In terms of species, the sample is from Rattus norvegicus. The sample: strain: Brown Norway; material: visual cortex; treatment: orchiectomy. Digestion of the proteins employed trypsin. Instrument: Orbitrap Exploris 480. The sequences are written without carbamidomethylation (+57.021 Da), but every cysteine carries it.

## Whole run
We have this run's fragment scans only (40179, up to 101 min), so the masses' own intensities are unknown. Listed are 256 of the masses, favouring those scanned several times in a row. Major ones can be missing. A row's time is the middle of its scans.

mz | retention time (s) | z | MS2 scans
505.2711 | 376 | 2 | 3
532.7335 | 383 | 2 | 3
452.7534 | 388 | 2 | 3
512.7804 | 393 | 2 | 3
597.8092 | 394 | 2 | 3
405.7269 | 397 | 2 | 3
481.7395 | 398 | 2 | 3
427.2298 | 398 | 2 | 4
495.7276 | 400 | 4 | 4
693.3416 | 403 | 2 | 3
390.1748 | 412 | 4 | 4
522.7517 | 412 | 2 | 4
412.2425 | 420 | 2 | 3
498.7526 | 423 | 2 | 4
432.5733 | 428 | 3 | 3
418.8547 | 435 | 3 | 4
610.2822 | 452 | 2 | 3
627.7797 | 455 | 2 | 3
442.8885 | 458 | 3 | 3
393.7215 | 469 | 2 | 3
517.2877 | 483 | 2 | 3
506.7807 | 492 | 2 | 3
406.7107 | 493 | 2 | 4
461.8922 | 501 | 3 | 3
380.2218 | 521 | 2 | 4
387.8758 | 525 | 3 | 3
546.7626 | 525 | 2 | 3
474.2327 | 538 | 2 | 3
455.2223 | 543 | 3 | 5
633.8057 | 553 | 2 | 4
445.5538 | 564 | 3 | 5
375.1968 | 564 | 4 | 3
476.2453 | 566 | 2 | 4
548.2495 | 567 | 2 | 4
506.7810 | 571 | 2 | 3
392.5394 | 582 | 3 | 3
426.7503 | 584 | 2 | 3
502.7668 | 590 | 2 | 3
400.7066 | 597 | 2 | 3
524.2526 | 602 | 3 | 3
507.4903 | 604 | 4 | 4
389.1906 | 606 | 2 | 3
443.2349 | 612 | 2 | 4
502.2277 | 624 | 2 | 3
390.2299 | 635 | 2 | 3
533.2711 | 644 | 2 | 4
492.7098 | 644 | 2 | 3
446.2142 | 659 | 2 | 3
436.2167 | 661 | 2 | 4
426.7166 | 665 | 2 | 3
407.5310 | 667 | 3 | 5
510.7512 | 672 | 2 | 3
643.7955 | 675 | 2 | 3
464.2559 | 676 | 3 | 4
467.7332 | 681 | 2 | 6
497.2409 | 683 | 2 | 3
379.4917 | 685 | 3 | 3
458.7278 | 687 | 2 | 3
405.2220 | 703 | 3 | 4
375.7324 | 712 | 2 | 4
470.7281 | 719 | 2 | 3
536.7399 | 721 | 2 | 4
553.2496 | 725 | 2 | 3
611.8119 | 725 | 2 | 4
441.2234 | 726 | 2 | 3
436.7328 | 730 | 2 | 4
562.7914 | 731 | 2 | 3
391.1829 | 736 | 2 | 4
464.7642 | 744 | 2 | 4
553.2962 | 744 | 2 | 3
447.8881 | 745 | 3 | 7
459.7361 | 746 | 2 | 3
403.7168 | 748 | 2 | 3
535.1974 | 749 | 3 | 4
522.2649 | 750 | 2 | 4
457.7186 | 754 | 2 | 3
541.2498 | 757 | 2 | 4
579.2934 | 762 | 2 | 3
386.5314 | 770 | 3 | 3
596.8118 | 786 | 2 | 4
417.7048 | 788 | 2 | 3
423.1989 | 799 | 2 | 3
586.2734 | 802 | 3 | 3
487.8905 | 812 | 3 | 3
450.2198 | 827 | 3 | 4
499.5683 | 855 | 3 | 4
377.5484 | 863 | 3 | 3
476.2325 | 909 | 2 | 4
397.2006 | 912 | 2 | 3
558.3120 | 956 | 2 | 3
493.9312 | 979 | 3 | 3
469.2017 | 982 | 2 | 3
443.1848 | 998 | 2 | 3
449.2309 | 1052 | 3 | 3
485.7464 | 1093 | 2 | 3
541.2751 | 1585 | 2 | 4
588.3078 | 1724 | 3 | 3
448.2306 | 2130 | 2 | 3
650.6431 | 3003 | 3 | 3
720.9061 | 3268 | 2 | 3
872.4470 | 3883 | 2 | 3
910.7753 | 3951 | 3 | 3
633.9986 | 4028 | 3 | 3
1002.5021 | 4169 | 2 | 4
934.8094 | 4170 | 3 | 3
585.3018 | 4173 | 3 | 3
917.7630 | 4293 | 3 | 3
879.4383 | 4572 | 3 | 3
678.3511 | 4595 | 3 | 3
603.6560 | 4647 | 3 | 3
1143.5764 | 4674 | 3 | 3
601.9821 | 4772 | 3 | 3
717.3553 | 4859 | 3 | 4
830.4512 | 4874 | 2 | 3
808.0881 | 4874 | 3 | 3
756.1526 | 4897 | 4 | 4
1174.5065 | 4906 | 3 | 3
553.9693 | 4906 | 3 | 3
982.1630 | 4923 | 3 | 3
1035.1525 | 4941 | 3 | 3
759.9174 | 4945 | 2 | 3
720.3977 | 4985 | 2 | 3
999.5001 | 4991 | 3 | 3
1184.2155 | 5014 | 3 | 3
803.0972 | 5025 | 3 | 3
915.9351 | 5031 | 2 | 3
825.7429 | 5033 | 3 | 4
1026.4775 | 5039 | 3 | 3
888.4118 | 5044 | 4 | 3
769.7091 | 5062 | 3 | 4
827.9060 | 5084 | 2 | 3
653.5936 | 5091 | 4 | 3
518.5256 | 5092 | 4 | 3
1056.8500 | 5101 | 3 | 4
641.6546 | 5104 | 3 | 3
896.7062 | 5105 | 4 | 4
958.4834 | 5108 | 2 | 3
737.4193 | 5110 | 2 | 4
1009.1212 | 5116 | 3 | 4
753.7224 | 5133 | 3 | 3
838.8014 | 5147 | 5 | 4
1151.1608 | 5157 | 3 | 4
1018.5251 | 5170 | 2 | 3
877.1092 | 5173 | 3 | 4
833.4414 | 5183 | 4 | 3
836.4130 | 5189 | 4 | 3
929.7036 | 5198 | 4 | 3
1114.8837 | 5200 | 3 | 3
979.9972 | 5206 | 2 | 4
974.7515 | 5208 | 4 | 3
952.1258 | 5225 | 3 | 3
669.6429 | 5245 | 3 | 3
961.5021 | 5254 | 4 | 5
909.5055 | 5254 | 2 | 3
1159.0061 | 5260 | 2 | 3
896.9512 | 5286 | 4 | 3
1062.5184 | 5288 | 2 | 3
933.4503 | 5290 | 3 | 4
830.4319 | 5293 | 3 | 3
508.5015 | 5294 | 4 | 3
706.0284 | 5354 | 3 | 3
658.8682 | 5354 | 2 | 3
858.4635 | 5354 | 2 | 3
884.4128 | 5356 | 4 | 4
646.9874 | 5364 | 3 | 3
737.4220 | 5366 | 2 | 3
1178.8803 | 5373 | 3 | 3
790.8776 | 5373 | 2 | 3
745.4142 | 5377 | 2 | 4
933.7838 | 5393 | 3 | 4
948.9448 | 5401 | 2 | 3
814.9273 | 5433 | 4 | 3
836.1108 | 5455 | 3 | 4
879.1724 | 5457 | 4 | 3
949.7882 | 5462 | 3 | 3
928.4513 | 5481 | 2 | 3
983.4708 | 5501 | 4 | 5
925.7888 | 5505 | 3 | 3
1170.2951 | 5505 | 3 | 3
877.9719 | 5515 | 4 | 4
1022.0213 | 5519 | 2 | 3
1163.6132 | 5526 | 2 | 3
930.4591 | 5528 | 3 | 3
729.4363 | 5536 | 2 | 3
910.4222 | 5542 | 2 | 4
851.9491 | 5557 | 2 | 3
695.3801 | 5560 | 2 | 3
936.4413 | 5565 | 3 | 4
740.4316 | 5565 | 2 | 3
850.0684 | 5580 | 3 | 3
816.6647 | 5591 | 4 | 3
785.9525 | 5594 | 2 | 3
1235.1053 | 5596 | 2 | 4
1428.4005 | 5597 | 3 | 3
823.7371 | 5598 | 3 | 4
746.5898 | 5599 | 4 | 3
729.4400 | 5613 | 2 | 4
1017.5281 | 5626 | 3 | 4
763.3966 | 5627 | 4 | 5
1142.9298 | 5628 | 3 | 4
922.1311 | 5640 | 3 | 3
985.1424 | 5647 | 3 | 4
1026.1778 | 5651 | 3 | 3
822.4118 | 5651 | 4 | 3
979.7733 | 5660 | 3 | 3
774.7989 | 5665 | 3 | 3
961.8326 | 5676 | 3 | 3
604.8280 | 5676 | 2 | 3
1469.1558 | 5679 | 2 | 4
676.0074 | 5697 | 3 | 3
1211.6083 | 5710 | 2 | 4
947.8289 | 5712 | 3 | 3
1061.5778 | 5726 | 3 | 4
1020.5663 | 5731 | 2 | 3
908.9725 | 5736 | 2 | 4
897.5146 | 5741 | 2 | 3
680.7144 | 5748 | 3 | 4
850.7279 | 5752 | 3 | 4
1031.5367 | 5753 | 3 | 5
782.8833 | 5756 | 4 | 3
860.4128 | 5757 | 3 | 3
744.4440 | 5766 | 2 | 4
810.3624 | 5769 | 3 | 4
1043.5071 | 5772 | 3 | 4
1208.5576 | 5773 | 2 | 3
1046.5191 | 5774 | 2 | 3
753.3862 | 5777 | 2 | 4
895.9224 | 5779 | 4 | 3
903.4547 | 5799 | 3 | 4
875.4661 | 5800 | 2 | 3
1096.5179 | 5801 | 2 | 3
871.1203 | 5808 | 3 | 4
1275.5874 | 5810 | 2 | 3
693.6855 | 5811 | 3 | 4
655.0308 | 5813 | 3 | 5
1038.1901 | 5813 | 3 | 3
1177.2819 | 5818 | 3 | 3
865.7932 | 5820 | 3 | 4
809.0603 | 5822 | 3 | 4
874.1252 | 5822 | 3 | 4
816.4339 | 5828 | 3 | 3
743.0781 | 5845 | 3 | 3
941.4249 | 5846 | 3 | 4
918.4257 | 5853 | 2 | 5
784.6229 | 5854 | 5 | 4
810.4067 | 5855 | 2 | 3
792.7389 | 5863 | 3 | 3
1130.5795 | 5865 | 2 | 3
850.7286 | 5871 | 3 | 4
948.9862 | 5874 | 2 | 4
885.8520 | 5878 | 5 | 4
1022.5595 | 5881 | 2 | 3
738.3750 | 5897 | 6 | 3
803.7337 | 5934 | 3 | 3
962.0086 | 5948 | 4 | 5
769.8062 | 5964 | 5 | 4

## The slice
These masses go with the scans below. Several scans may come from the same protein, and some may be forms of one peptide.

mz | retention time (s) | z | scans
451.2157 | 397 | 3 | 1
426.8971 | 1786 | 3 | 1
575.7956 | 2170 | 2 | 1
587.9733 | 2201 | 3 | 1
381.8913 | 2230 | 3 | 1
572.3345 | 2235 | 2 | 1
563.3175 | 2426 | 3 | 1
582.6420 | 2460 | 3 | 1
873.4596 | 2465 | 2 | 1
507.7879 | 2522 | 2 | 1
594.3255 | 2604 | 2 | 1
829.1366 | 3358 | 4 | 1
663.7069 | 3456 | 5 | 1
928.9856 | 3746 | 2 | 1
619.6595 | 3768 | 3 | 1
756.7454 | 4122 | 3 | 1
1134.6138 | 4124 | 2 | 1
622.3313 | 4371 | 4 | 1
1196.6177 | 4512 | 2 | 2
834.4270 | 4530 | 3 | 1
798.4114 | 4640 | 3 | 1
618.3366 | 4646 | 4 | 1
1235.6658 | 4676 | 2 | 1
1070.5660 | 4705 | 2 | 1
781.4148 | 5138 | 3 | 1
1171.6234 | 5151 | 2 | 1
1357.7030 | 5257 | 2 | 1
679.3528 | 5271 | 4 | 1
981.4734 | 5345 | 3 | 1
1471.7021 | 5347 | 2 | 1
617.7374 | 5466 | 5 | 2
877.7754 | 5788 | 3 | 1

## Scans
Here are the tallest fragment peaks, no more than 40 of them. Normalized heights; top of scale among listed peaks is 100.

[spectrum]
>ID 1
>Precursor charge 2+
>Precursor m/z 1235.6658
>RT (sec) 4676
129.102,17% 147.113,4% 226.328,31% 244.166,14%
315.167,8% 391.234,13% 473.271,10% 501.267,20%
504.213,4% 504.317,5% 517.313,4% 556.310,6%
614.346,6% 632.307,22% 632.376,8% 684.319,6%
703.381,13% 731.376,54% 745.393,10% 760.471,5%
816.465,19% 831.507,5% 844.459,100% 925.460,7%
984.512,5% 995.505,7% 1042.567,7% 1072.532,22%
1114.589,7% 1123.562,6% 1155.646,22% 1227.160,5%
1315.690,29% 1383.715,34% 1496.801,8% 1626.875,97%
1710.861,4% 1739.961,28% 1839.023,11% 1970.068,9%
Identified fragments: 147.113 is y1 +K | 244.166 is y2 +P | 391.234 is y3 +F | 504.317 is y4 +L | 632.376 is y5 +Q | 760.471 is y6 +K | 831.507 is y7 +A | 1315.690 is y11 | 1626.875 is y14 +PTL | 1739.961 is y15 +L | 1839.023 is y16 +V | 1970.068 is y17 +M | 315.167 is b3 +KGE | 501.267 is b5 +SV | 632.307 is b6 +M | 731.376 is b7 +V | 844.459 is b8 +L | 1042.567 is b10 +PT | 1155.646 is b11 +L | 1710.861 is b16 | 129.102 is y1-H2O | 473.271 is a5 | 703.381 is a7 | 816.465 is a8 | 1227.160 is prec-NH3++ | 517.313 is internal KQLF | 684.319 is internal PEEEAK
Best match: KGESVMVLPTLPEEEAKQLFPK
Confidence: 99%
Source protein: Peroxiredoxin-6 (Prdx6, O35244)

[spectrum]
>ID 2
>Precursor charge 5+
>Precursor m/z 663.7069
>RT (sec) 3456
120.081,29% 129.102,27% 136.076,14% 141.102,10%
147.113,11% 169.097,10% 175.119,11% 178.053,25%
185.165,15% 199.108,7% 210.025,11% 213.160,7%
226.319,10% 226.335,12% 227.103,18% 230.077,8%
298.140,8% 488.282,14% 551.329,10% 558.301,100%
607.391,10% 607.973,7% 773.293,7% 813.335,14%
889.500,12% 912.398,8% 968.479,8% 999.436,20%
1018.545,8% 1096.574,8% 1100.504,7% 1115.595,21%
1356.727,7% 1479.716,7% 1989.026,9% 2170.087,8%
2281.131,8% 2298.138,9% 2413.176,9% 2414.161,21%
Identified fragments: 175.119 is y1 +R | 488.282 is y4 +AIE | 968.479 is y8 | 1096.574 is y9 +K | 1356.727 is y11 +FL | 2170.087 is y18 | 2298.138 is y19 +Q | 2413.176 is y20 +D | 169.097 is b2 +AP | 298.140 is b3 +E | 773.293 is b8 | 2281.131 is y19-NH3 | 141.102 is a2 | 120.081 is imm F | 2414.161 is y20 isotope
Best match: APESDTGDEDQDQERDAVFLKDN[Deamidated]HLAIER
Confidence: 85%
Source protein: Band 4.1-like protein 1 (Epb41l1, Q9WTP0)

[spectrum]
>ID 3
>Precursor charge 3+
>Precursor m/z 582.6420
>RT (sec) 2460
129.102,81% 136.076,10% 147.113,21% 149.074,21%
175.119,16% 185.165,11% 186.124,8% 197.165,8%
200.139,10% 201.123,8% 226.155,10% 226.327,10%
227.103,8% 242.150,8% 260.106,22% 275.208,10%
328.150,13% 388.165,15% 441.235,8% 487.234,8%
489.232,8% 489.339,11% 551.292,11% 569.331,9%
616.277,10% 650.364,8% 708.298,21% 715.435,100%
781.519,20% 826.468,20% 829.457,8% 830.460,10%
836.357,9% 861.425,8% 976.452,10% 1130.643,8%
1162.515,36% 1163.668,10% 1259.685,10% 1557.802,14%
Identified fragments: 147.113 is y1 +K | 275.208 is y2 +K | 489.339 is y4 +TL | 715.435 is y6 +PE | 1130.643 is y10 | 1259.685 is y11 +E | 260.106 is b2 +MQ | 388.165 is b3 +Q | 487.234 is b4 +V | 616.277 is b5 +E | 129.102 is y1-H2O | 826.468 is y7-NH3 | 328.150 is internal PET | 441.235 is internal PETL | 569.331 is internal PETLK
Best match: MQQVESSLQPETLKK
Confidence: 99%
Source protein: Serine protease inhibitor A3L (Serpina3l, P05544) (or a close relative)

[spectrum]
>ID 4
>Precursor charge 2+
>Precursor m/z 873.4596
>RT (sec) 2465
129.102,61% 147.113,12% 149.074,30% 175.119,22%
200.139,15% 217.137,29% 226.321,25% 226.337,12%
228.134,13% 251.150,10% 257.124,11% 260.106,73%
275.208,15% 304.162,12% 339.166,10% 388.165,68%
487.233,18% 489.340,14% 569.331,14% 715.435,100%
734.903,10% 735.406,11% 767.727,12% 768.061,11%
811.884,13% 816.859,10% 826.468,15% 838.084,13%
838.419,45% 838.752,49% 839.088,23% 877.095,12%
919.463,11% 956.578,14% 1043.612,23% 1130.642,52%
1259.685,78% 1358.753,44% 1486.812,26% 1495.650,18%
The same neutral mass as scan 3, at another charge and at about the same time. The peaks in common include that scan's b3, b4, y1, y2, y4, y6, y10 and y11.
Identified fragments: 147.113 is y1 +K | 275.208 is y2 +K | 489.340 is y4 +TL | 715.435 is y6 +PE | 956.578 is y8 +LQ | 1043.612 is y9 +S | 1130.642 is y10 +S | 1259.685 is y11 +E | 1358.753 is y12 +V | 1486.812 is y13 +Q | 260.106 is b2 +MQ | 388.165 is b3 +Q | 487.233 is b4 +V | 129.102 is y1-H2O | 826.468 is y7-NH3 | 734.903 is y13-H2O++ | 200.139 is internal QV-CO | 228.134 is internal QV | 257.124 is internal QQ | 569.331 is internal PETLK | 735.406 is y13-H2O++ isotope
Best match: MQQVESSLQPETLKK
Confidence: 99%
Source protein: Serine protease inhibitor A3L (Serpina3l, P05544) (or a close relative)

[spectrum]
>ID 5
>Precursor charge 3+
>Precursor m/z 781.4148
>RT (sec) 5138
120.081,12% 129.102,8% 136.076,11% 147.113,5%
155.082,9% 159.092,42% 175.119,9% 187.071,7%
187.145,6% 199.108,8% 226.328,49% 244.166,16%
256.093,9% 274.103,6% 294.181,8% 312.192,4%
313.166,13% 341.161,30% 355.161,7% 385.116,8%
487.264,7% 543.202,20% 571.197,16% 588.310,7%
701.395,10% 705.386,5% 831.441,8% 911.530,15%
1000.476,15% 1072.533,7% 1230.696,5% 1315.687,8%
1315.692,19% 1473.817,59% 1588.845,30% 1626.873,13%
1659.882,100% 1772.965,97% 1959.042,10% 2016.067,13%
Relative to scan 1, this peptide measures about 128.09 Da lighter. Shared peaks include that scan's y1, y2, y11 and y14. Moved by the same mass: that scan's b3 to 187.071 (b2 here).
Identified fragments: 147.113 is y1 +K | 244.166 is y2 +P | 1315.687 is y11 | 1626.873 is y14 +PTL | 187.071 is b2 +GE | 274.103 is b3 +S | 129.102 is y1-H2O | 256.093 is b3-H2O | 355.161 is b4-H2O | 120.081 is imm F
Best match: GESVMVLPTLPEEEAKQLFPK
Confidence: 90%
Source protein: Peroxiredoxin-6 (Prdx6, O35244)

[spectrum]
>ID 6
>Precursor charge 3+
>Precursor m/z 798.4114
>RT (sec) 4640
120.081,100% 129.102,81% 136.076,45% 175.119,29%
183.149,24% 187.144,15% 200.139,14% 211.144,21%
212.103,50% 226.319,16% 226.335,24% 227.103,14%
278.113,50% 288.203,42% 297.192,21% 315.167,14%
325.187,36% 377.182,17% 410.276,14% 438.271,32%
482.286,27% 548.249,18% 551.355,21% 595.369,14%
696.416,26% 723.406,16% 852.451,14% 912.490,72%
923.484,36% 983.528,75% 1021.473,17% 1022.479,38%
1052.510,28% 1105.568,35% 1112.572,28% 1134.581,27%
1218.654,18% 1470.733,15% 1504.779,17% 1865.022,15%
Identified fragments: 175.119 is y1 +R | 288.203 is y2 +I | 482.286 is y4 +GH | 595.369 is y5 +I | 696.416 is y6 +T | 912.490 is y8 +N[Deamidated]T | 983.528 is y9 +A | 1112.572 is y10 +E | 1470.733 is y13 +PNF | 212.103 is b3 +PGG | 325.187 is b4 +L | 438.271 is b5 +L | 551.355 is b6 +L | 723.406 is b8 +GD | 852.451 is b9 +E | 923.484 is b10 +A | 1134.581 is b12 +PN | 297.192 is a4 | 410.276 is a5 | 120.081 is imm F
Best match: PGGLLLGDEAPNFEAN[Deamidated]TTIGHIR
Confidence: 95%
Source protein: Peroxiredoxin-6 (Prdx6, O35244)

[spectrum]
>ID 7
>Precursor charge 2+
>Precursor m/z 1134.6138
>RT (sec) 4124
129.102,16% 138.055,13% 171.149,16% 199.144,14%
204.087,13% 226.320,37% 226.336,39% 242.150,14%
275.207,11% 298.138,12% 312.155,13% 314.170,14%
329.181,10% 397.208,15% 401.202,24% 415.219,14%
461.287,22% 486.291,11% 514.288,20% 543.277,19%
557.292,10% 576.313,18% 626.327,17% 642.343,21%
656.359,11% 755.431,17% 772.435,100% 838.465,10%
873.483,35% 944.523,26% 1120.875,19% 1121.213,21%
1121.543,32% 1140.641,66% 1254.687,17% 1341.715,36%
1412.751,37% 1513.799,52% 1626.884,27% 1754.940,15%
Identified fragments: 275.207 is y2 +KK | 461.287 is y3 +W | 576.313 is y4 +D | 772.435 is y6 +PV | 873.483 is y7 +T | 944.523 is y8 +A | 1140.641 is y10 +PV | 1254.687 is y11 +N | 1341.715 is y12 +S | 1412.751 is y13 +A | 1513.799 is y14 +T | 1626.884 is y15 +L | 1754.940 is y16 +Q | 199.144 is b2 +VV | 314.170 is b3 +D | 401.202 is b4 +S | 514.288 is b5 +L | 642.343 is b6 +Q | 755.431 is b7 +L | 129.102 is y1-H2O | 838.465 is b8-H2O | 171.149 is a2 | 486.291 is a5 | 242.150 is internal LQ | 312.155 is internal PVD | 329.181 is internal SLQ | 415.219 is internal VDSL | 626.327 is internal PVDWK
Best match: VVDSLQLTASNPVATPVDWKK
Confidence: 99%
Source protein: Peroxiredoxin-6 (Prdx6, O35244)

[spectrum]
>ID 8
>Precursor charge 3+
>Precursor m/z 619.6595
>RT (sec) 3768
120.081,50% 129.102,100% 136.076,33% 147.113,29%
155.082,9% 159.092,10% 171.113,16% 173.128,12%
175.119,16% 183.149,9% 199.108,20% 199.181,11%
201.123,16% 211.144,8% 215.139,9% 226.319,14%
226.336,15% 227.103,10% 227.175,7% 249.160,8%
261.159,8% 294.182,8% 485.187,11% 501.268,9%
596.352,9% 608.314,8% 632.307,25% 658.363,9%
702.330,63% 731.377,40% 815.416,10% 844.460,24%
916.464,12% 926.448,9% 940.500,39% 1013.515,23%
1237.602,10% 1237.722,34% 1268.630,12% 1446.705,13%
Compared with scan 1, the neutral mass is about 613.36 Da lighter. The peaks in common include that scan's b5, b6, b7, b8 and y1. Moved by the same mass: that scan's y11 to 702.330 (y6 here), y14 to 1013.515 (y9 here).
Identified fragments: 147.113 is y1 +K | 702.330 is y6 | 815.416 is y7 +L | 916.464 is y8 +T | 1013.515 is y9 +P | 501.268 is b5 | 632.307 is b6 +M | 731.377 is b7 +V | 844.460 is b8 +L | 129.102 is y1-H2O | 201.123 is y2-NH3 | 485.187 is internal PEEE
Best match: KGESVMVLPTLPEEEAK
Confidence: 99%
Source protein: Peroxiredoxin-6 (Prdx6, O35244)

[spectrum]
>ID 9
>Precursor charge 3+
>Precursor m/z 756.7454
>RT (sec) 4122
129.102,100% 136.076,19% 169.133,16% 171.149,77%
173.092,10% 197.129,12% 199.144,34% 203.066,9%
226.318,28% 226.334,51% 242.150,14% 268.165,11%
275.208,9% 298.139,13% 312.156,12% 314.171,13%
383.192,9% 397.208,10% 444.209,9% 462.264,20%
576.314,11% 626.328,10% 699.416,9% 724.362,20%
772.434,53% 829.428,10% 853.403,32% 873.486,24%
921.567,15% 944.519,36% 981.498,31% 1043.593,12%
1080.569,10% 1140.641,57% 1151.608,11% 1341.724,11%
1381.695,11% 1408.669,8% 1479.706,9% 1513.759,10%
Same neutral mass as scan 7, in a different charge state and at about the same time. Recurring here: that scan's b3, y2, y4, y6, y7, y8, y10 and y12.
Identified fragments: 275.208 is y2 +KK | 576.314 is y4 +DW | 772.434 is y6 +PV | 873.486 is y7 +T | 944.519 is y8 +A | 1043.593 is y9 +V | 1140.641 is y10 +P | 1341.724 is y12 +SN | 199.144 is b2 +VV | 314.171 is b3 +D | 129.102 is y1-H2O | 383.192 is b4-H2O | 171.149 is a2 | 169.133 is internal PV-CO | 173.092 is internal TA | 197.129 is internal PV | 203.066 is internal DS | 242.150 is internal LQ | 268.165 is internal PVA | 312.156 is internal PVD | 444.209 is internal DSLQ | 626.328 is internal PVDWK
Best match: VVDSLQLTASNPVATPVDWKK
Confidence: 99%
Source protein: Peroxiredoxin-6 (Prdx6, O35244)
Probably co-isolated: KLLEAHEEQNSEAYTEAVKEFDSISR (4+), giving 462.264 is y4 | 724.362 is y6 | 853.403 is y7 | 981.498 is y8 | 1080.569 is y9 | 1151.608 is y10 | 1381.695 is y12 | 1408.669 is b12 | 1479.706 is b13

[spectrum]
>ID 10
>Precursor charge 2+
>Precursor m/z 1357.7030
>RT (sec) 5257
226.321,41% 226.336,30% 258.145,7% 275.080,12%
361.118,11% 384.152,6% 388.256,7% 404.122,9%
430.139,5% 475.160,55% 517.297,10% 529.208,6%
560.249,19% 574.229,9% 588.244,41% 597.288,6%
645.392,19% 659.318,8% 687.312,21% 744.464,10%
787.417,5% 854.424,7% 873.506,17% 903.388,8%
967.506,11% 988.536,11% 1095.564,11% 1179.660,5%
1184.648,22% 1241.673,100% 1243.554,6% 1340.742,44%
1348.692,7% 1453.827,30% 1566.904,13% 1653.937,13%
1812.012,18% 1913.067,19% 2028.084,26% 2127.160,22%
Identified fragments: 388.256 is y3 +LQK | 517.297 is y4 +E | 645.392 is y5 +K | 744.464 is y6 +V | 873.506 is y7 +E | 988.536 is y8 +D | 1184.648 is y10 +PV | 1241.673 is y11 +G | 1340.742 is y12 +V | 1453.827 is y13 +L | 1566.904 is y14 +L | 1653.937 is y15 +S | 1812.012 is y17 +GT | 1913.067 is y18 +T | 2028.084 is y19 +D | 2127.160 is y20 +V | 275.080 is b3 +GGC | 404.122 is b4 +E | 475.160 is b5 +A | 588.244 is b6 +I | 687.312 is b7 +V | 903.388 is b9 +DT | 258.145 is y2-NH3 | 1243.554 is b13-H2O | 560.249 is a6 | 659.318 is a7 | 1348.692 is prec-H2O++ | 361.118 is internal CEA
Best match: GGCEAIVDTGTSLLVGPVDEVKELQK
Confidence: 99%
Source protein: Cathepsin D (Ctsd, P24268)

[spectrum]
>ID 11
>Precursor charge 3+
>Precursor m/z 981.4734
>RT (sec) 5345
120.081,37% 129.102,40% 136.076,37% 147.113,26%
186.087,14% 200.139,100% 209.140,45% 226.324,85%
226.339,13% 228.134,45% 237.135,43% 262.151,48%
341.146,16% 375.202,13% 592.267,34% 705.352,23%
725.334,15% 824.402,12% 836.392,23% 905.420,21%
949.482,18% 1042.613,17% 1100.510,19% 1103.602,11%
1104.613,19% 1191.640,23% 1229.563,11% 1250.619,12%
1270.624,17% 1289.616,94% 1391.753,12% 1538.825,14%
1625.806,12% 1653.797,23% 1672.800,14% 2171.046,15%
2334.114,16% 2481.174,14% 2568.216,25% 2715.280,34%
Identified fragments: 262.151 is y2 +SR | 592.267 is y6 | 705.352 is y7 +L | 836.392 is y8 +M | 949.482 is y9 +L | 1289.616 is y13 | 1672.800 is y17 | 2171.046 is y21 | 2334.114 is y22 +Y | 2481.174 is y23 +F | 2568.216 is y24 +S | 2715.280 is y25 +F | 228.134 is b2 +NI | 375.202 is b3 +F | 1270.624 is b10 | 1653.797 is b14 | 200.139 is a2 | 1625.806 is a14 | 186.087 is internal GQ | 341.146 is internal PGGE | 120.081 is imm F | 136.076 is imm Y
Best match: NIFSFYLNRDPTGQPGGELMLGGTDSR
Confidence: 90%
Source protein: Cathepsin D (Ctsd, P24268)

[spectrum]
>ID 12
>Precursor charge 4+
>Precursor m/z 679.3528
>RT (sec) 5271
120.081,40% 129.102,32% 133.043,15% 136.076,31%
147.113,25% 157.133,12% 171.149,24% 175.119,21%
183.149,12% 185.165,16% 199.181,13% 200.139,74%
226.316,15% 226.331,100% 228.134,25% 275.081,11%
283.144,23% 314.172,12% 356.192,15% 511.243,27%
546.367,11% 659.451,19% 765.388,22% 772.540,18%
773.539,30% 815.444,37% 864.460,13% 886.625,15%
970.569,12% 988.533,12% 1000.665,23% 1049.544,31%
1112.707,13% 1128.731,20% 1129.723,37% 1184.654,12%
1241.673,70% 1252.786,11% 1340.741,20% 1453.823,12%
The same neutral mass as scan 10, in a different charge state and at about the same time. Recurring here: that scan's b3, y8, y10, y11, y12 and y13.
Identified fragments: 147.113 is y1 +K | 988.533 is y8 | 1184.654 is y10 +PV | 1241.673 is y11 +G | 1340.741 is y12 +V | 1453.823 is y13 +L | 275.081 is b3 +GGC | 129.102 is y1-H2O | 133.043 is imm C(cam)
Best match: GGCEAIVDTGTSLLVGPVDEVKELQK
Confidence: 90%
Source protein: Cathepsin D (Ctsd, P24268)

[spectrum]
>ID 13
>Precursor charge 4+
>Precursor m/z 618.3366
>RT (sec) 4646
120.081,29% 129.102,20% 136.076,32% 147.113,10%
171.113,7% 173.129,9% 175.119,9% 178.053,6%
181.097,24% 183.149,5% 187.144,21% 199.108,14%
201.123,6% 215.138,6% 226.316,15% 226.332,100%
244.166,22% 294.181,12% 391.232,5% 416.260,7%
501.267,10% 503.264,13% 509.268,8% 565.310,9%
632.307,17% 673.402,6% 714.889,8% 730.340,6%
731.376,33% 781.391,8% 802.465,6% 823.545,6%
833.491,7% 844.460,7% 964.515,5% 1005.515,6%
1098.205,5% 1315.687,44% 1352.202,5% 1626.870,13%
The same neutral mass as scan 1, in a different charge state. The peaks in common include scan 1's b6, b7, b8, y1, y2, y3, y11 and y14.
Identified fragments: 147.113 is y1 +K | 244.166 is y2 +P | 391.232 is y3 +F | 416.260 is y7++ | 1315.687 is y11 | 714.889 is y12++ +L | 1626.870 is y14 +PT | 501.267 is b5 | 632.307 is b6 +M | 731.376 is b7 +V | 844.460 is b8 +L | 129.102 is y1-H2O | 120.081 is imm F
Best match: KGESVMVLPTLPEEEAKQLFPK
Confidence: 90%
Source protein: Peroxiredoxin-6 (Prdx6, O35244)

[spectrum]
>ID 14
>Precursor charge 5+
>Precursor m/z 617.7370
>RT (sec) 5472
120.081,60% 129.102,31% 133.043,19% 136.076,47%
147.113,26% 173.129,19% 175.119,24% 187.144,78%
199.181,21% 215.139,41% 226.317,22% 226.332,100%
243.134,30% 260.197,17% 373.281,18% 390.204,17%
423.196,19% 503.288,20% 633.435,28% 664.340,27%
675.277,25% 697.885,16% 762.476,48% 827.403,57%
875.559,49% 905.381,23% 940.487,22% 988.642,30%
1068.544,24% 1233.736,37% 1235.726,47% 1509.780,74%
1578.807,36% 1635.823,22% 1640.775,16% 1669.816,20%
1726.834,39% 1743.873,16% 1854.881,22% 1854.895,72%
Identified fragments: 147.113 is y1 +K | 260.197 is y2 +L | 373.281 is y3 +L | 187.144 is y3++ | 633.435 is y5 +FL | 762.476 is y6 +E | 875.559 is y7 +L | 988.642 is y8 +I | 215.139 is b2 +TL | 697.885 is b13++ | 1509.780 is b14 +D | 1669.816 is b15 +C | 1726.834 is b16 +G | 1854.895 is b17 +Q | 129.102 is y1-H2O | 243.134 is internal LE | 390.204 is internal LEF | 503.288 is internal ILEF | 120.081 is imm F | 133.043 is imm C(cam) | 136.076 is imm Y
Best match: TLEGGRKPLHYAADCGQLEILEFLLLK
Confidence: 99%
Source protein: Myotrophin (Mtpn, P62775)

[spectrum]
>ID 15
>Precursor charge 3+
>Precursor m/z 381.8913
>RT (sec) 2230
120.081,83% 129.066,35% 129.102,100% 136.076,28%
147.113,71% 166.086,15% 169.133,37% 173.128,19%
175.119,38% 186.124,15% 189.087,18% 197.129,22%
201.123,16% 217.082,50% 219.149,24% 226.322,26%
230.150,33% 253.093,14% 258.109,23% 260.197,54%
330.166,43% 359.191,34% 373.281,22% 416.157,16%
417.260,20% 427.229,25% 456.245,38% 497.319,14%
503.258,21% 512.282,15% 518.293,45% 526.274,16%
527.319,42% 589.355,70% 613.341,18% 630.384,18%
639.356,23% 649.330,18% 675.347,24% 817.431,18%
Identified fragments: 147.113 is y1 +K | 260.197 is y2 +L | 373.281 is y3 +L | 589.355 is y5 +SE | 230.150 is b2 +TK | 359.191 is b3 +E | 456.245 is b4 +P | 129.102 is y1-H2O | 330.166 is internal SEL
Best match: TKEPVSELLK
Confidence: 99%
Source protein: Cathepsin D (Ctsd, P24268)

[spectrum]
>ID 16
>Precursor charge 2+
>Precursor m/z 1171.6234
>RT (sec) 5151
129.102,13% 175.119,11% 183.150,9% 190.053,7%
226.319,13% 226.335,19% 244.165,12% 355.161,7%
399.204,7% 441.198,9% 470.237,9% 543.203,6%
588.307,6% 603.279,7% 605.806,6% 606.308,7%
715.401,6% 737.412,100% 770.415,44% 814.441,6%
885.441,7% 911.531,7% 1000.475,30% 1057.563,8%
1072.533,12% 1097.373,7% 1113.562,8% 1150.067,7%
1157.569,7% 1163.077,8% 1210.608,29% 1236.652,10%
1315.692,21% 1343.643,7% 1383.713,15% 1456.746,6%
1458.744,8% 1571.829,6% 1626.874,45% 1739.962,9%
Same neutral mass as scan 5, in a different charge state and at about the same time. Recurring here: scan 5's y2, y11 and y14.
Identified fragments: 244.165 is y2 +PK | 1315.692 is y11 | 1626.874 is y14 +PTL | 1739.962 is y15 +L | 603.279 is b6 | 129.102 is y1-H2O | 355.161 is b4-H2O
Best match: GESVMVLPTLPEEEAKQLFPK
Confidence: 60%
Source protein: Peroxiredoxin-6 (Prdx6, O35244), if the peptide is right

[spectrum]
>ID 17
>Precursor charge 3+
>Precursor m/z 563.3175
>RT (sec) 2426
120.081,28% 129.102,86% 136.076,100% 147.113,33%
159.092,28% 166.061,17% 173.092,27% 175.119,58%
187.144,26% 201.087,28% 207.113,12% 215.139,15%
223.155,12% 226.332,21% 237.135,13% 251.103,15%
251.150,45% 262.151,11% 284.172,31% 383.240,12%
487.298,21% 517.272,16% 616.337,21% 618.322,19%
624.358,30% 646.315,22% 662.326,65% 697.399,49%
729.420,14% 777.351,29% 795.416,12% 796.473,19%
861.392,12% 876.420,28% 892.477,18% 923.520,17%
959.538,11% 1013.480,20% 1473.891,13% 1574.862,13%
Identified fragments: 147.113 is y1 +K | 284.172 is y2 +H | 383.240 is y3 +V | 697.399 is y6 +SQV | 796.473 is y7 +V | 959.538 is y8 +Y | 1574.862 is y14 | 215.139 is b2 +IT | 251.150 is b5++ +GTK | 616.337 is b6 +D | 729.420 is b7 +L | 892.477 is b8 +Y | 129.102 is y1-H2O | 187.144 is a2 | 136.076 is imm Y
Best match: ITGTKDLYVSQVVHK
Confidence: 99%
Source protein: Serine protease inhibitor A3L (Serpina3l, P05544) (or a close relative)
Probably co-isolated: LHVDPENFR (2+), giving 175.119 is y1 | 662.326 is y5 | 777.351 is y6 | 876.420 is y7 | 1013.480 is y8

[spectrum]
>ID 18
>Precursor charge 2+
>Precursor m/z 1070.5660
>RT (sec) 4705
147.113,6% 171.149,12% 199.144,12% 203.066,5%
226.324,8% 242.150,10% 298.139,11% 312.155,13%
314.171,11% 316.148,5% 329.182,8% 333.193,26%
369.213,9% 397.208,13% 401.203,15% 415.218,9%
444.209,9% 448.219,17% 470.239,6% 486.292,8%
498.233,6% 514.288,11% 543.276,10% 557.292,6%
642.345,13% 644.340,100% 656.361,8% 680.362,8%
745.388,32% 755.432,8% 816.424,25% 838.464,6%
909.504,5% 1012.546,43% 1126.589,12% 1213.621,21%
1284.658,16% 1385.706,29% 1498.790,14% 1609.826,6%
Relative to scan 7, the neutral mass is about 128.10 Da lighter. Shared peaks include scan 7's b2, b3, b4, b5, b6 and b7. Moved by the same mass: that scan's y2 to 147.113 (y1 here), y3 to 333.193 (y2 here), y4 to 448.219 (y3 here), y6 to 644.340 (y5 here), y7 to 745.388 (y6 here).
Identified fragments: 147.113 is y1 +K | 333.193 is y2 +W | 448.219 is y3 +D | 644.340 is y5 +PV | 745.388 is y6 +T | 816.424 is y7 +A | 1012.546 is y9 +PV | 1126.589 is y10 +N | 1213.621 is y11 +S | 1284.658 is y12 +A | 1385.706 is y13 +T | 1498.790 is y14 +L | 199.144 is b2 +VV | 314.171 is b3 +D | 401.203 is b4 +S | 514.288 is b5 +L | 642.345 is b6 +Q | 755.432 is b7 +L | 1609.826 is y15-NH3 | 838.464 is b8-H2O | 909.504 is b9-H2O | 171.149 is a2 | 486.292 is a5 | 203.066 is internal DS | 242.150 is internal LQ | 298.139 is internal DSL-H2O | 312.155 is internal PVD | 316.148 is internal DSL | 329.182 is internal SLQ | 369.213 is internal PVAT | 415.218 is internal VDSL | 444.209 is internal DSLQ | 498.233 is internal PVDW
Best match: VVDSLQLTASNPVATPVDWK
Confidence: 99%
Source protein: Peroxiredoxin-6 (Prdx6, O35244)

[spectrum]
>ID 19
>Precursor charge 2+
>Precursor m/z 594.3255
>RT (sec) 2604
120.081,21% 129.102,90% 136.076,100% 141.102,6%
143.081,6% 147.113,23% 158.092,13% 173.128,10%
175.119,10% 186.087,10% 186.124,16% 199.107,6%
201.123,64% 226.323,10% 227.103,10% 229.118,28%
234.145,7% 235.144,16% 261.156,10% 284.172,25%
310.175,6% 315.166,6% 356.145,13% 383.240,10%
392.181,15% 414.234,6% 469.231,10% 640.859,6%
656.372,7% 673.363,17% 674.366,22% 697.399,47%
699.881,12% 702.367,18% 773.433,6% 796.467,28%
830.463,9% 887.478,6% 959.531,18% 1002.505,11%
Relative to scan 17, this peptide measures about 500.29 Da lighter. The peaks in common include scan 17's y1, y2, y3, y6, y7 and y8. Moved by the same mass: that scan's b7 to 229.118 (b2 here), b8 to 392.181 (b3 here).
Identified fragments: 147.113 is y1 +K | 284.172 is y2 +H | 383.240 is y3 +V | 697.399 is y6 +SQV | 796.467 is y7 +V | 959.531 is y8 +Y | 229.118 is b2 +DL | 392.181 is b3 +Y | 129.102 is y1-H2O | 201.123 is a2 | 315.166 is internal VSQ | 414.234 is internal VSQV | 136.076 is imm Y
Best match: DLYVSQVVHK
Confidence: 99%
Source protein: Serine protease inhibitor A3L (Serpina3l, P05544) (or a close relative)

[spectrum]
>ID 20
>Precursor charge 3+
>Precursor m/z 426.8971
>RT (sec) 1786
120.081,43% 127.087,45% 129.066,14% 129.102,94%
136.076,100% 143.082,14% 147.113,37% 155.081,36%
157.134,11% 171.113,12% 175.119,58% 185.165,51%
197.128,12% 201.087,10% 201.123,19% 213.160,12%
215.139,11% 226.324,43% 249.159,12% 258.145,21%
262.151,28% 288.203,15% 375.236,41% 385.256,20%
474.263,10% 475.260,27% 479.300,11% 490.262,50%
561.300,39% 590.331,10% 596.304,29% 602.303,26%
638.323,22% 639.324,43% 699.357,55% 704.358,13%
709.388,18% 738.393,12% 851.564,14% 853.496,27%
Identified fragments: 175.119 is y1 +R | 262.151 is y2 +S | 490.262 is y4 +DL | 561.300 is y5 +A | 375.236 is b3 +KVF | 590.331 is b5 +SQ | 120.081 is imm F
Best match: KVFSQQADLSR
Confidence: 99%
Source protein: Serine protease inhibitor A3L (Serpina3l, P05544) (or a close relative)

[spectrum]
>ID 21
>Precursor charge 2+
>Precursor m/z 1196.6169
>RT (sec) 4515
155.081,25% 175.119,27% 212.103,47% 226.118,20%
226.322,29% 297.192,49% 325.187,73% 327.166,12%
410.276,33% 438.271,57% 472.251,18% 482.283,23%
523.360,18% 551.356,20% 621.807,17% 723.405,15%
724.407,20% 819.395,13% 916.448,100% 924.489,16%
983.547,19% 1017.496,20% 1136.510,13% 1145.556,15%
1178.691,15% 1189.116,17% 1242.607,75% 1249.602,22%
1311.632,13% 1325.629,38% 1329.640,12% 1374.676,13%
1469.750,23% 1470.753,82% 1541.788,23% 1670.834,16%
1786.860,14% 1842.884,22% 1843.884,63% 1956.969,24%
Relative to scan 6, the neutral mass is about 0.99 Da lighter. The peaks in common include that scan's b3, b4, b5, b6, b8, y1 and y4. Moved by the same mass: scan 6's y13 to 1469.750.
Identified fragments: 175.119 is y1 +R | 482.283 is y4 +GHI | 1469.750 is y13 | 155.081 is b2 +PG | 212.103 is b3 +G | 325.187 is b4 +L | 438.271 is b5 +L | 551.356 is b6 +L | 723.405 is b8 +GD | 297.192 is a4 | 410.276 is a5 | 523.360 is a6
Best match: PGGLLLGDEAPNFEANTTIGHIR
Confidence: 90%
Source protein: Peroxiredoxin-6 (Prdx6, O35244)

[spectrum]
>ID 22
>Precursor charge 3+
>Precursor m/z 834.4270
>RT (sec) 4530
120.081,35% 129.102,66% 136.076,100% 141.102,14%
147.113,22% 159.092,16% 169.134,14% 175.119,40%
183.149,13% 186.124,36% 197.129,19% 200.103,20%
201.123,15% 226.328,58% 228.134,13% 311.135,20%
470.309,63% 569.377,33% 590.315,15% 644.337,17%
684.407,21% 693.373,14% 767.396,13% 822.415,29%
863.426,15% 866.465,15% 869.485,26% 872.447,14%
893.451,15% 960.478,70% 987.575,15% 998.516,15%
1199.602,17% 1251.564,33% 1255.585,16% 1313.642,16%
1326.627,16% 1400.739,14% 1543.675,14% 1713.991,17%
Identified fragments: 175.119 is y1 +R | 470.309 is y4 +PVV | 569.377 is y5 +V | 684.407 is y6 +D | 869.485 is y8 +NA | 1199.602 is y12 | 1313.642 is y13 +N | 200.103 is b2 +QA | 311.135 is b3-NH3 | 136.076 is imm Y
Best match: QAQLQELTYLNGGSENADVPVVR
Confidence: 90%
Source protein: KH RNA binding domain containing, signal transduction associated 3 (Khdrbs3, A0ABK0LBZ8)

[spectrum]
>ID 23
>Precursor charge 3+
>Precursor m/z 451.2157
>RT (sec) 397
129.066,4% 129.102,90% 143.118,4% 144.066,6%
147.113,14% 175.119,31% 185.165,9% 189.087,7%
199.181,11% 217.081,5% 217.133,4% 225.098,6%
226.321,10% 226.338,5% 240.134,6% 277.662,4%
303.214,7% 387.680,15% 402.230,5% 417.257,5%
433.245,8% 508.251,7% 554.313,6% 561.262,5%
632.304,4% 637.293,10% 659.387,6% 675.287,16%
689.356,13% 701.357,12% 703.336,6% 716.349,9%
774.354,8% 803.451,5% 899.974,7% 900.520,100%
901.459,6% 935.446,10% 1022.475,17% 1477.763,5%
Identified fragments: 175.119 is y1 +R | 417.257 is y4 +GKG | 554.313 is y5 +H | 277.662 is y5++ | 935.446 is y8 +HED | 1022.475 is y9 +S | 217.081 is b2 +DT | 189.087 is a2
Best match: DTLSHEDHGKGR
Confidence: 99%
Source protein: Serine protease inhibitor A3L (Serpina3l, P05544)

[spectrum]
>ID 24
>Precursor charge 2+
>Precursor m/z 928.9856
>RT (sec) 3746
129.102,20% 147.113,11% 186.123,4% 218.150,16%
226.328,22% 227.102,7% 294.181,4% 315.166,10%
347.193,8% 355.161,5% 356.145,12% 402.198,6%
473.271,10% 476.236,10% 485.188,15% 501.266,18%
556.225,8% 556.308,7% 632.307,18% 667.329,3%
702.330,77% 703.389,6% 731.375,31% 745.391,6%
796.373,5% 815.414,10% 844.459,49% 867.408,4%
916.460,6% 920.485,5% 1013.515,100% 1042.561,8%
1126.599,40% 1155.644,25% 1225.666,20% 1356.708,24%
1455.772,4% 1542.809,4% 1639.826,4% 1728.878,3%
The same neutral mass as scan 8, at another charge and at about the same time. Shared peaks include that scan's b6, b7, b8, y1, y6, y7, y8 and y9.
Identified fragments: 147.113 is y1 +K | 218.150 is y2 +A | 347.193 is y3 +E | 476.236 is y4 +E | 702.330 is y6 +PE | 815.414 is y7 +L | 916.460 is y8 +T | 1013.515 is y9 +P | 1126.599 is y10 +L | 1225.666 is y11 +V | 1356.708 is y12 +M | 1455.772 is y13 +V | 1542.809 is y14 +S | 1728.878 is y16 +GE | 186.123 is b2 +KG | 315.166 is b3 +E | 402.198 is b4 +S | 501.266 is b5 +V | 632.307 is b6 +M | 731.375 is b7 +V | 844.459 is b8 +L | 1042.561 is b10 +PT | 1155.644 is b11 +L | 1639.826 is b15 | 129.102 is y1-H2O | 473.271 is a5 | 227.102 is internal PE | 356.145 is internal PEE | 485.188 is internal PEEE | 556.225 is internal PEEEA | 667.329 is internal PTLPEE
Best match: KGESVMVLPTLPEEEAK
Confidence: 99%
Source protein: Peroxiredoxin-6 (Prdx6, O35244)

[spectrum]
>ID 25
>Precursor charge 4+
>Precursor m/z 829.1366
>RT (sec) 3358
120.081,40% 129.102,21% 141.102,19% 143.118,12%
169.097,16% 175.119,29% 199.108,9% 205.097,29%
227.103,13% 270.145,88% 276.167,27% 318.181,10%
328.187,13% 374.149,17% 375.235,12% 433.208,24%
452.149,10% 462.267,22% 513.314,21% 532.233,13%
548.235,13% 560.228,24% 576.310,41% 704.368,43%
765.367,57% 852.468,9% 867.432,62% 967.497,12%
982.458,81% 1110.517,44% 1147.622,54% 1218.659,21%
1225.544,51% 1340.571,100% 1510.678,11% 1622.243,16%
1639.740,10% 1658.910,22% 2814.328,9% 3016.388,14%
Compared with scan 2, the neutral mass is about 0.98 Da lighter. Recurring here: scan 2's b2 and y1. Moved by the same mass: scan 2's y8 to 967.497.
Identified fragments: 175.119 is y1 +R | 852.468 is y7 | 967.497 is y8 +D | 2814.328 is y24 | 3016.388 is y26 +SD | 169.097 is b2 +AP | 141.102 is a2 | 270.145 is a3 | 318.181 is internal AVF | 433.208 is internal DAVF | 120.081 is imm F
Best match: APESDTGDEDQDQERDAVFLKDNHLAIER
Confidence: 60%
Source protein: Band 4.1-like protein 1 (Epb41l1, Q9WTP0), if the peptide is right
Probably co-isolated: VVEIAPATHLDPQLR (2+), giving 328.187 is b3 | 513.314 is y4 | 1147.622 is y10 | 1218.659 is y11

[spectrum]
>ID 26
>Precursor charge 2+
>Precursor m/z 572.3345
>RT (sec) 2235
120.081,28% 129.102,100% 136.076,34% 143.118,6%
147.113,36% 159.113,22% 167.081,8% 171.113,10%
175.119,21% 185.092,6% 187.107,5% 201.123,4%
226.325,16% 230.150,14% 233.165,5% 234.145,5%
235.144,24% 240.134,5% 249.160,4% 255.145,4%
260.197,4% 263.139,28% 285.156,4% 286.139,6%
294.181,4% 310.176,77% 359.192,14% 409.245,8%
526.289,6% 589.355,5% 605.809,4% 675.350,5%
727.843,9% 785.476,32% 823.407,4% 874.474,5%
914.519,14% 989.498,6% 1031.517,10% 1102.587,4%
The same neutral mass as scan 15, in a different charge state and at about the same time. Shared peaks include scan 15's b2, b3, y1, y2 and y5.
Identified fragments: 147.113 is y1 +K | 260.197 is y2 +L | 589.355 is y5 +SEL | 785.476 is y7 +PV | 914.519 is y8 +E | 230.150 is b2 +TK | 359.192 is b3 +E | 129.102 is y1-H2O
Best match: TKEPVSELLK
Confidence: 99%
Source protein: Cathepsin D (Ctsd, P24268)

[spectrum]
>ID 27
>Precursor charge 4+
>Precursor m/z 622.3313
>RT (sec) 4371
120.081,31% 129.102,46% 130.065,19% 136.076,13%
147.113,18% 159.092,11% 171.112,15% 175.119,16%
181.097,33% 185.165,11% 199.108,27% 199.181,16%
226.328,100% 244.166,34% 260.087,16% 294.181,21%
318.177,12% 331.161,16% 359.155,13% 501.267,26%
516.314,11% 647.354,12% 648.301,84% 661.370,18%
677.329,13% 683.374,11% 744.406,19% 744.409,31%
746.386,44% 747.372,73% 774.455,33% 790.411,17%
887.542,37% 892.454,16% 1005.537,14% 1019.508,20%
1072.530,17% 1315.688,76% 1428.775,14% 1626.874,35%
Compared with scan 13, this peptide measures about 15.98 Da heavier. Recurring here: scan 13's b5, y1, y2, y11 and y14. Shifted by that mass: that scan's b6 to 648.301, b7 to 747.372.
Identified fragments: 147.113 is y1 +K | 244.166 is y2 +P | 1315.688 is y11 | 1428.775 is y12 +L | 1626.874 is y14 +PT | 501.267 is b5 | 648.301 is b6 +M[Oxidation] | 747.372 is b7 +V | 129.102 is y1-H2O | 683.374 is b7-CH4SO | 120.081 is imm F
Best match: KGESVM[Oxidation]VLPTLPEEEAKQLFPK
Confidence: 90%
Source protein: Peroxiredoxin-6 (Prdx6, O35244)

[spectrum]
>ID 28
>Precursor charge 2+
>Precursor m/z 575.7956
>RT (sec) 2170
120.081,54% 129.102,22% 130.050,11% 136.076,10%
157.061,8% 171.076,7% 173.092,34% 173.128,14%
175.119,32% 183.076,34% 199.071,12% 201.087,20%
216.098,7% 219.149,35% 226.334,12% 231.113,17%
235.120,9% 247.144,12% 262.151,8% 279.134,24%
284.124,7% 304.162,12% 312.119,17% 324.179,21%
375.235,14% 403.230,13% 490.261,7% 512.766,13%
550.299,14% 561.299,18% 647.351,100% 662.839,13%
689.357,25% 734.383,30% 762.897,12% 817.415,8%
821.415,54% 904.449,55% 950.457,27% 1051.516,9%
Compared with scan 20, this peptide measures about 128.09 Da lighter. The peaks in common include scan 20's y1, y2, y4 and y5. Moved by the same mass: that scan's b3 to 247.144 (b2 here).
Identified fragments: 175.119 is y1 +R | 262.151 is y2 +S | 375.235 is y3 +L | 490.261 is y4 +D | 561.299 is y5 +A | 689.357 is y6 +Q | 817.415 is y7 +Q | 904.449 is y8 +S | 1051.516 is y9 +F | 247.144 is b2 +VF | 219.149 is a2 | 120.081 is imm F
Best match: VFSQQADLSR
Confidence: 99%
Source protein: Serine protease inhibitor A3L (Serpina3l, P05544) (or a close relative)

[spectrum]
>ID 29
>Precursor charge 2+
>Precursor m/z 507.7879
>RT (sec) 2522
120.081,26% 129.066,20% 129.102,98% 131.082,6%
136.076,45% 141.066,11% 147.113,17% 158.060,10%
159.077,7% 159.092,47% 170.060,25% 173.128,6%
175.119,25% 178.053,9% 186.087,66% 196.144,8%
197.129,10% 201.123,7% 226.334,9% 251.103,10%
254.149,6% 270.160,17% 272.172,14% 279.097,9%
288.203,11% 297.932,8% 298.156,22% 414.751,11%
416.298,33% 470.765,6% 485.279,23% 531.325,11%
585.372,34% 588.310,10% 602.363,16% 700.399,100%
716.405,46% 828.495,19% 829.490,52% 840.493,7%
Identified fragments: 175.119 is y1 +R | 272.172 is y2 +P | 585.372 is y5 +SLI | 700.399 is y6 +D | 828.495 is y7 +K | 414.751 is y7++ | 298.156 is b2-NH3 | 159.092 is imm W
Best match: WKDSLIPR
Confidence: 99%
Source protein: Serine protease inhibitor A3L (Serpina3l, P05544)

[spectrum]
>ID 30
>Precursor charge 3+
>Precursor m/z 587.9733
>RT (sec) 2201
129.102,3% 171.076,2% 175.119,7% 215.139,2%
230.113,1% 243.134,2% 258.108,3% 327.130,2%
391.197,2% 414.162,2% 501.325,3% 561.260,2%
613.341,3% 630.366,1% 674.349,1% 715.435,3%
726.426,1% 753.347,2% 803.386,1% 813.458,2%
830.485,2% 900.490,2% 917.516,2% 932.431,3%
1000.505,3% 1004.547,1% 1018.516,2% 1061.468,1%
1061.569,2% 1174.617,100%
Identified fragments: 715.435 is y6 | 129.102 is y1-H2O
Best match: M[Oxidation]QQVESSLQPETLKK
Confidence: 60%
Source protein: Serine protease inhibitor A3L (Serpina3l, P05544) (or a close relative), if the peptide is right
Probably co-isolated: IEEELGEEAR (2+), giving 175.119 is y1 | 243.134 is b2 | 561.260 is y5 | 674.349 is y6 | 803.386 is y7 | 932.431 is y8 | 1061.468 is y9

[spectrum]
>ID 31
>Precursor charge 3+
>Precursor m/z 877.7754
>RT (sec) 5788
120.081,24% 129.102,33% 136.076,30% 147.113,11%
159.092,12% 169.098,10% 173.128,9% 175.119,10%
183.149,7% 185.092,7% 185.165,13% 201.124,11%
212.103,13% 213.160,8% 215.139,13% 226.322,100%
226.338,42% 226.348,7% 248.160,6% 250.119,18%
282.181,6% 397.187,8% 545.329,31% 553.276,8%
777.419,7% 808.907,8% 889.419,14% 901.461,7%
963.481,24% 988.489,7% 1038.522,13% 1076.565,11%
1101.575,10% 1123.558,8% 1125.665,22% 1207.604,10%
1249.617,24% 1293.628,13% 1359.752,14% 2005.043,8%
Identified fragments: -
Best match: unknown

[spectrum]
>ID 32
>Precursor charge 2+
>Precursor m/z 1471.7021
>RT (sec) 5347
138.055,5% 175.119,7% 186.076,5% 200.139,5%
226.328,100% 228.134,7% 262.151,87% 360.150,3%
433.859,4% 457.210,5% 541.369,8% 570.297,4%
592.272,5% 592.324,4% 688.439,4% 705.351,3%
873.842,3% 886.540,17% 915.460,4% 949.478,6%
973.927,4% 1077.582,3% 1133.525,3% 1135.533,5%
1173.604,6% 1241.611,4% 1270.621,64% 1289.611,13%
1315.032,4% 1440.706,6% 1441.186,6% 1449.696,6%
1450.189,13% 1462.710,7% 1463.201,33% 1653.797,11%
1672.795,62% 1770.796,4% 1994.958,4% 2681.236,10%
Same neutral mass as scan 11, in a different charge state and at about the same time. Shared peaks include that scan's b10, b14, y2, y6, y7, y9, y13 and y17.
Identified fragments: 175.119 is y1 +R | 262.151 is y2 +S | 592.272 is y6 | 705.351 is y7 +L | 949.478 is y9 +LM | 1135.533 is y11 +GE | 1289.611 is y13 +PG | 1672.795 is y17 | 228.134 is b2 +NI | 1270.621 is b10 | 1653.797 is b14 | 360.150 is y3-NH3 | 1770.796 is y18-NH3 | 200.139 is a2 | 1462.710 is prec-H2O++ | 1463.201 is prec-NH3++
Best match: NIFSFYLNRDPTGQPGGELMLGGTDSR
Confidence: 90%
Source protein: Cathepsin D (Ctsd, P24268)

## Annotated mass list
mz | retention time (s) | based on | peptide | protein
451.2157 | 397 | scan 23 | DTLSHEDHGKGR | Serpina3l
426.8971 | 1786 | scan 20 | KVFSQQADLSR | Serpina3l (or a close relative)
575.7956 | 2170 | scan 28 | VFSQQADLSR | Serpina3l (or a close relative)
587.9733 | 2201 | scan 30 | M[Oxidation]QQVESSLQPETLKK (uncertain) | Serpina3l (or a close relative), if the peptide is right
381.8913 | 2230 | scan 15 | TKEPVSELLK | Ctsd
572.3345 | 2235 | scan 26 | TKEPVSELLK | Ctsd
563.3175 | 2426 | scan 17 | ITGTKDLYVSQVVHK | Serpina3l (or a close relative)
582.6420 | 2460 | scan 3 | MQQVESSLQPETLKK | Serpina3l (or a close relative)
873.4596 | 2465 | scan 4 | MQQVESSLQPETLKK | Serpina3l (or a close relative)
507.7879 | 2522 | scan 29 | WKDSLIPR | Serpina3l
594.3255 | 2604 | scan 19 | DLYVSQVVHK | Serpina3l (or a close relative)
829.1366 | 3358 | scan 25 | APESDTGDEDQDQERDAVFLKDNHLAIER (uncertain) | Epb41l1, if the peptide is right
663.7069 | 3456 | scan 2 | APESDTGDEDQDQERDAVFLKDN[Deamidated]HLAIER | Epb41l1
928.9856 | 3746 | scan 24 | KGESVMVLPTLPEEEAK | Prdx6
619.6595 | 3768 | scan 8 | KGESVMVLPTLPEEEAK | Prdx6
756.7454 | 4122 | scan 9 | VVDSLQLTASNPVATPVDWKK | Prdx6
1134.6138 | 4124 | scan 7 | VVDSLQLTASNPVATPVDWKK | Prdx6
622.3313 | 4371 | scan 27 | KGESVM[Oxidation]VLPTLPEEEAKQLFPK | Prdx6
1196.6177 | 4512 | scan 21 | PGGLLLGDEAPNFEANTTIGHIR | Prdx6
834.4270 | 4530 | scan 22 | QAQLQELTYLNGGSENADVPVVR | Khdrbs3
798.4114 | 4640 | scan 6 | PGGLLLGDEAPNFEAN[Deamidated]TTIGHIR | Prdx6
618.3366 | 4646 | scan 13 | KGESVMVLPTLPEEEAKQLFPK | Prdx6
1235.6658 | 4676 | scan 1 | KGESVMVLPTLPEEEAKQLFPK | Prdx6
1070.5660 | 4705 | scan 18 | VVDSLQLTASNPVATPVDWK | Prdx6
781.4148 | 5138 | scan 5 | GESVMVLPTLPEEEAKQLFPK | Prdx6
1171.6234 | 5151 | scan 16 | GESVMVLPTLPEEEAKQLFPK (uncertain) | Prdx6, if the peptide is right
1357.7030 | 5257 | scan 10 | GGCEAIVDTGTSLLVGPVDEVKELQK | Ctsd
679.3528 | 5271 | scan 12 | GGCEAIVDTGTSLLVGPVDEVKELQK | Ctsd
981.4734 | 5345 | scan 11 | NIFSFYLNRDPTGQPGGELMLGGTDSR | Ctsd
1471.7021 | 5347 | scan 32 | NIFSFYLNRDPTGQPGGELMLGGTDSR | Ctsd
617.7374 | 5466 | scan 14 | TLEGGRKPLHYAADCGQLEILEFLLLK | Mtpn
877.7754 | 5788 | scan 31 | no label | -

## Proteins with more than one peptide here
- Scans 1, 5, 6, 7, 8, 9, 13, 18, 21, 24 and 27: 6 peptides of Peroxiredoxin-6 (Prdx6, O35244). These scans cover residues 2-24 and 163-204 of its 224 residues. Scan 16 may belong here too.
- Scans 3, 4, 17, 19, 20, 23, 28 and 29: 7 peptides of Serine protease inhibitor A3L (Serpina3l, P05544). These scans cover residues 27-38, 280-302 and 331-356 of its 413 residues. 5 of the peptides could also come from a close relative. Scan 30 may belong here too.
- Scans 10, 11, 12, 15, 26 and 32: 3 peptides of Cathepsin D (Ctsd, P24268). These scans cover residues 63-72, 222-248 and 283-308 of its 407 residues.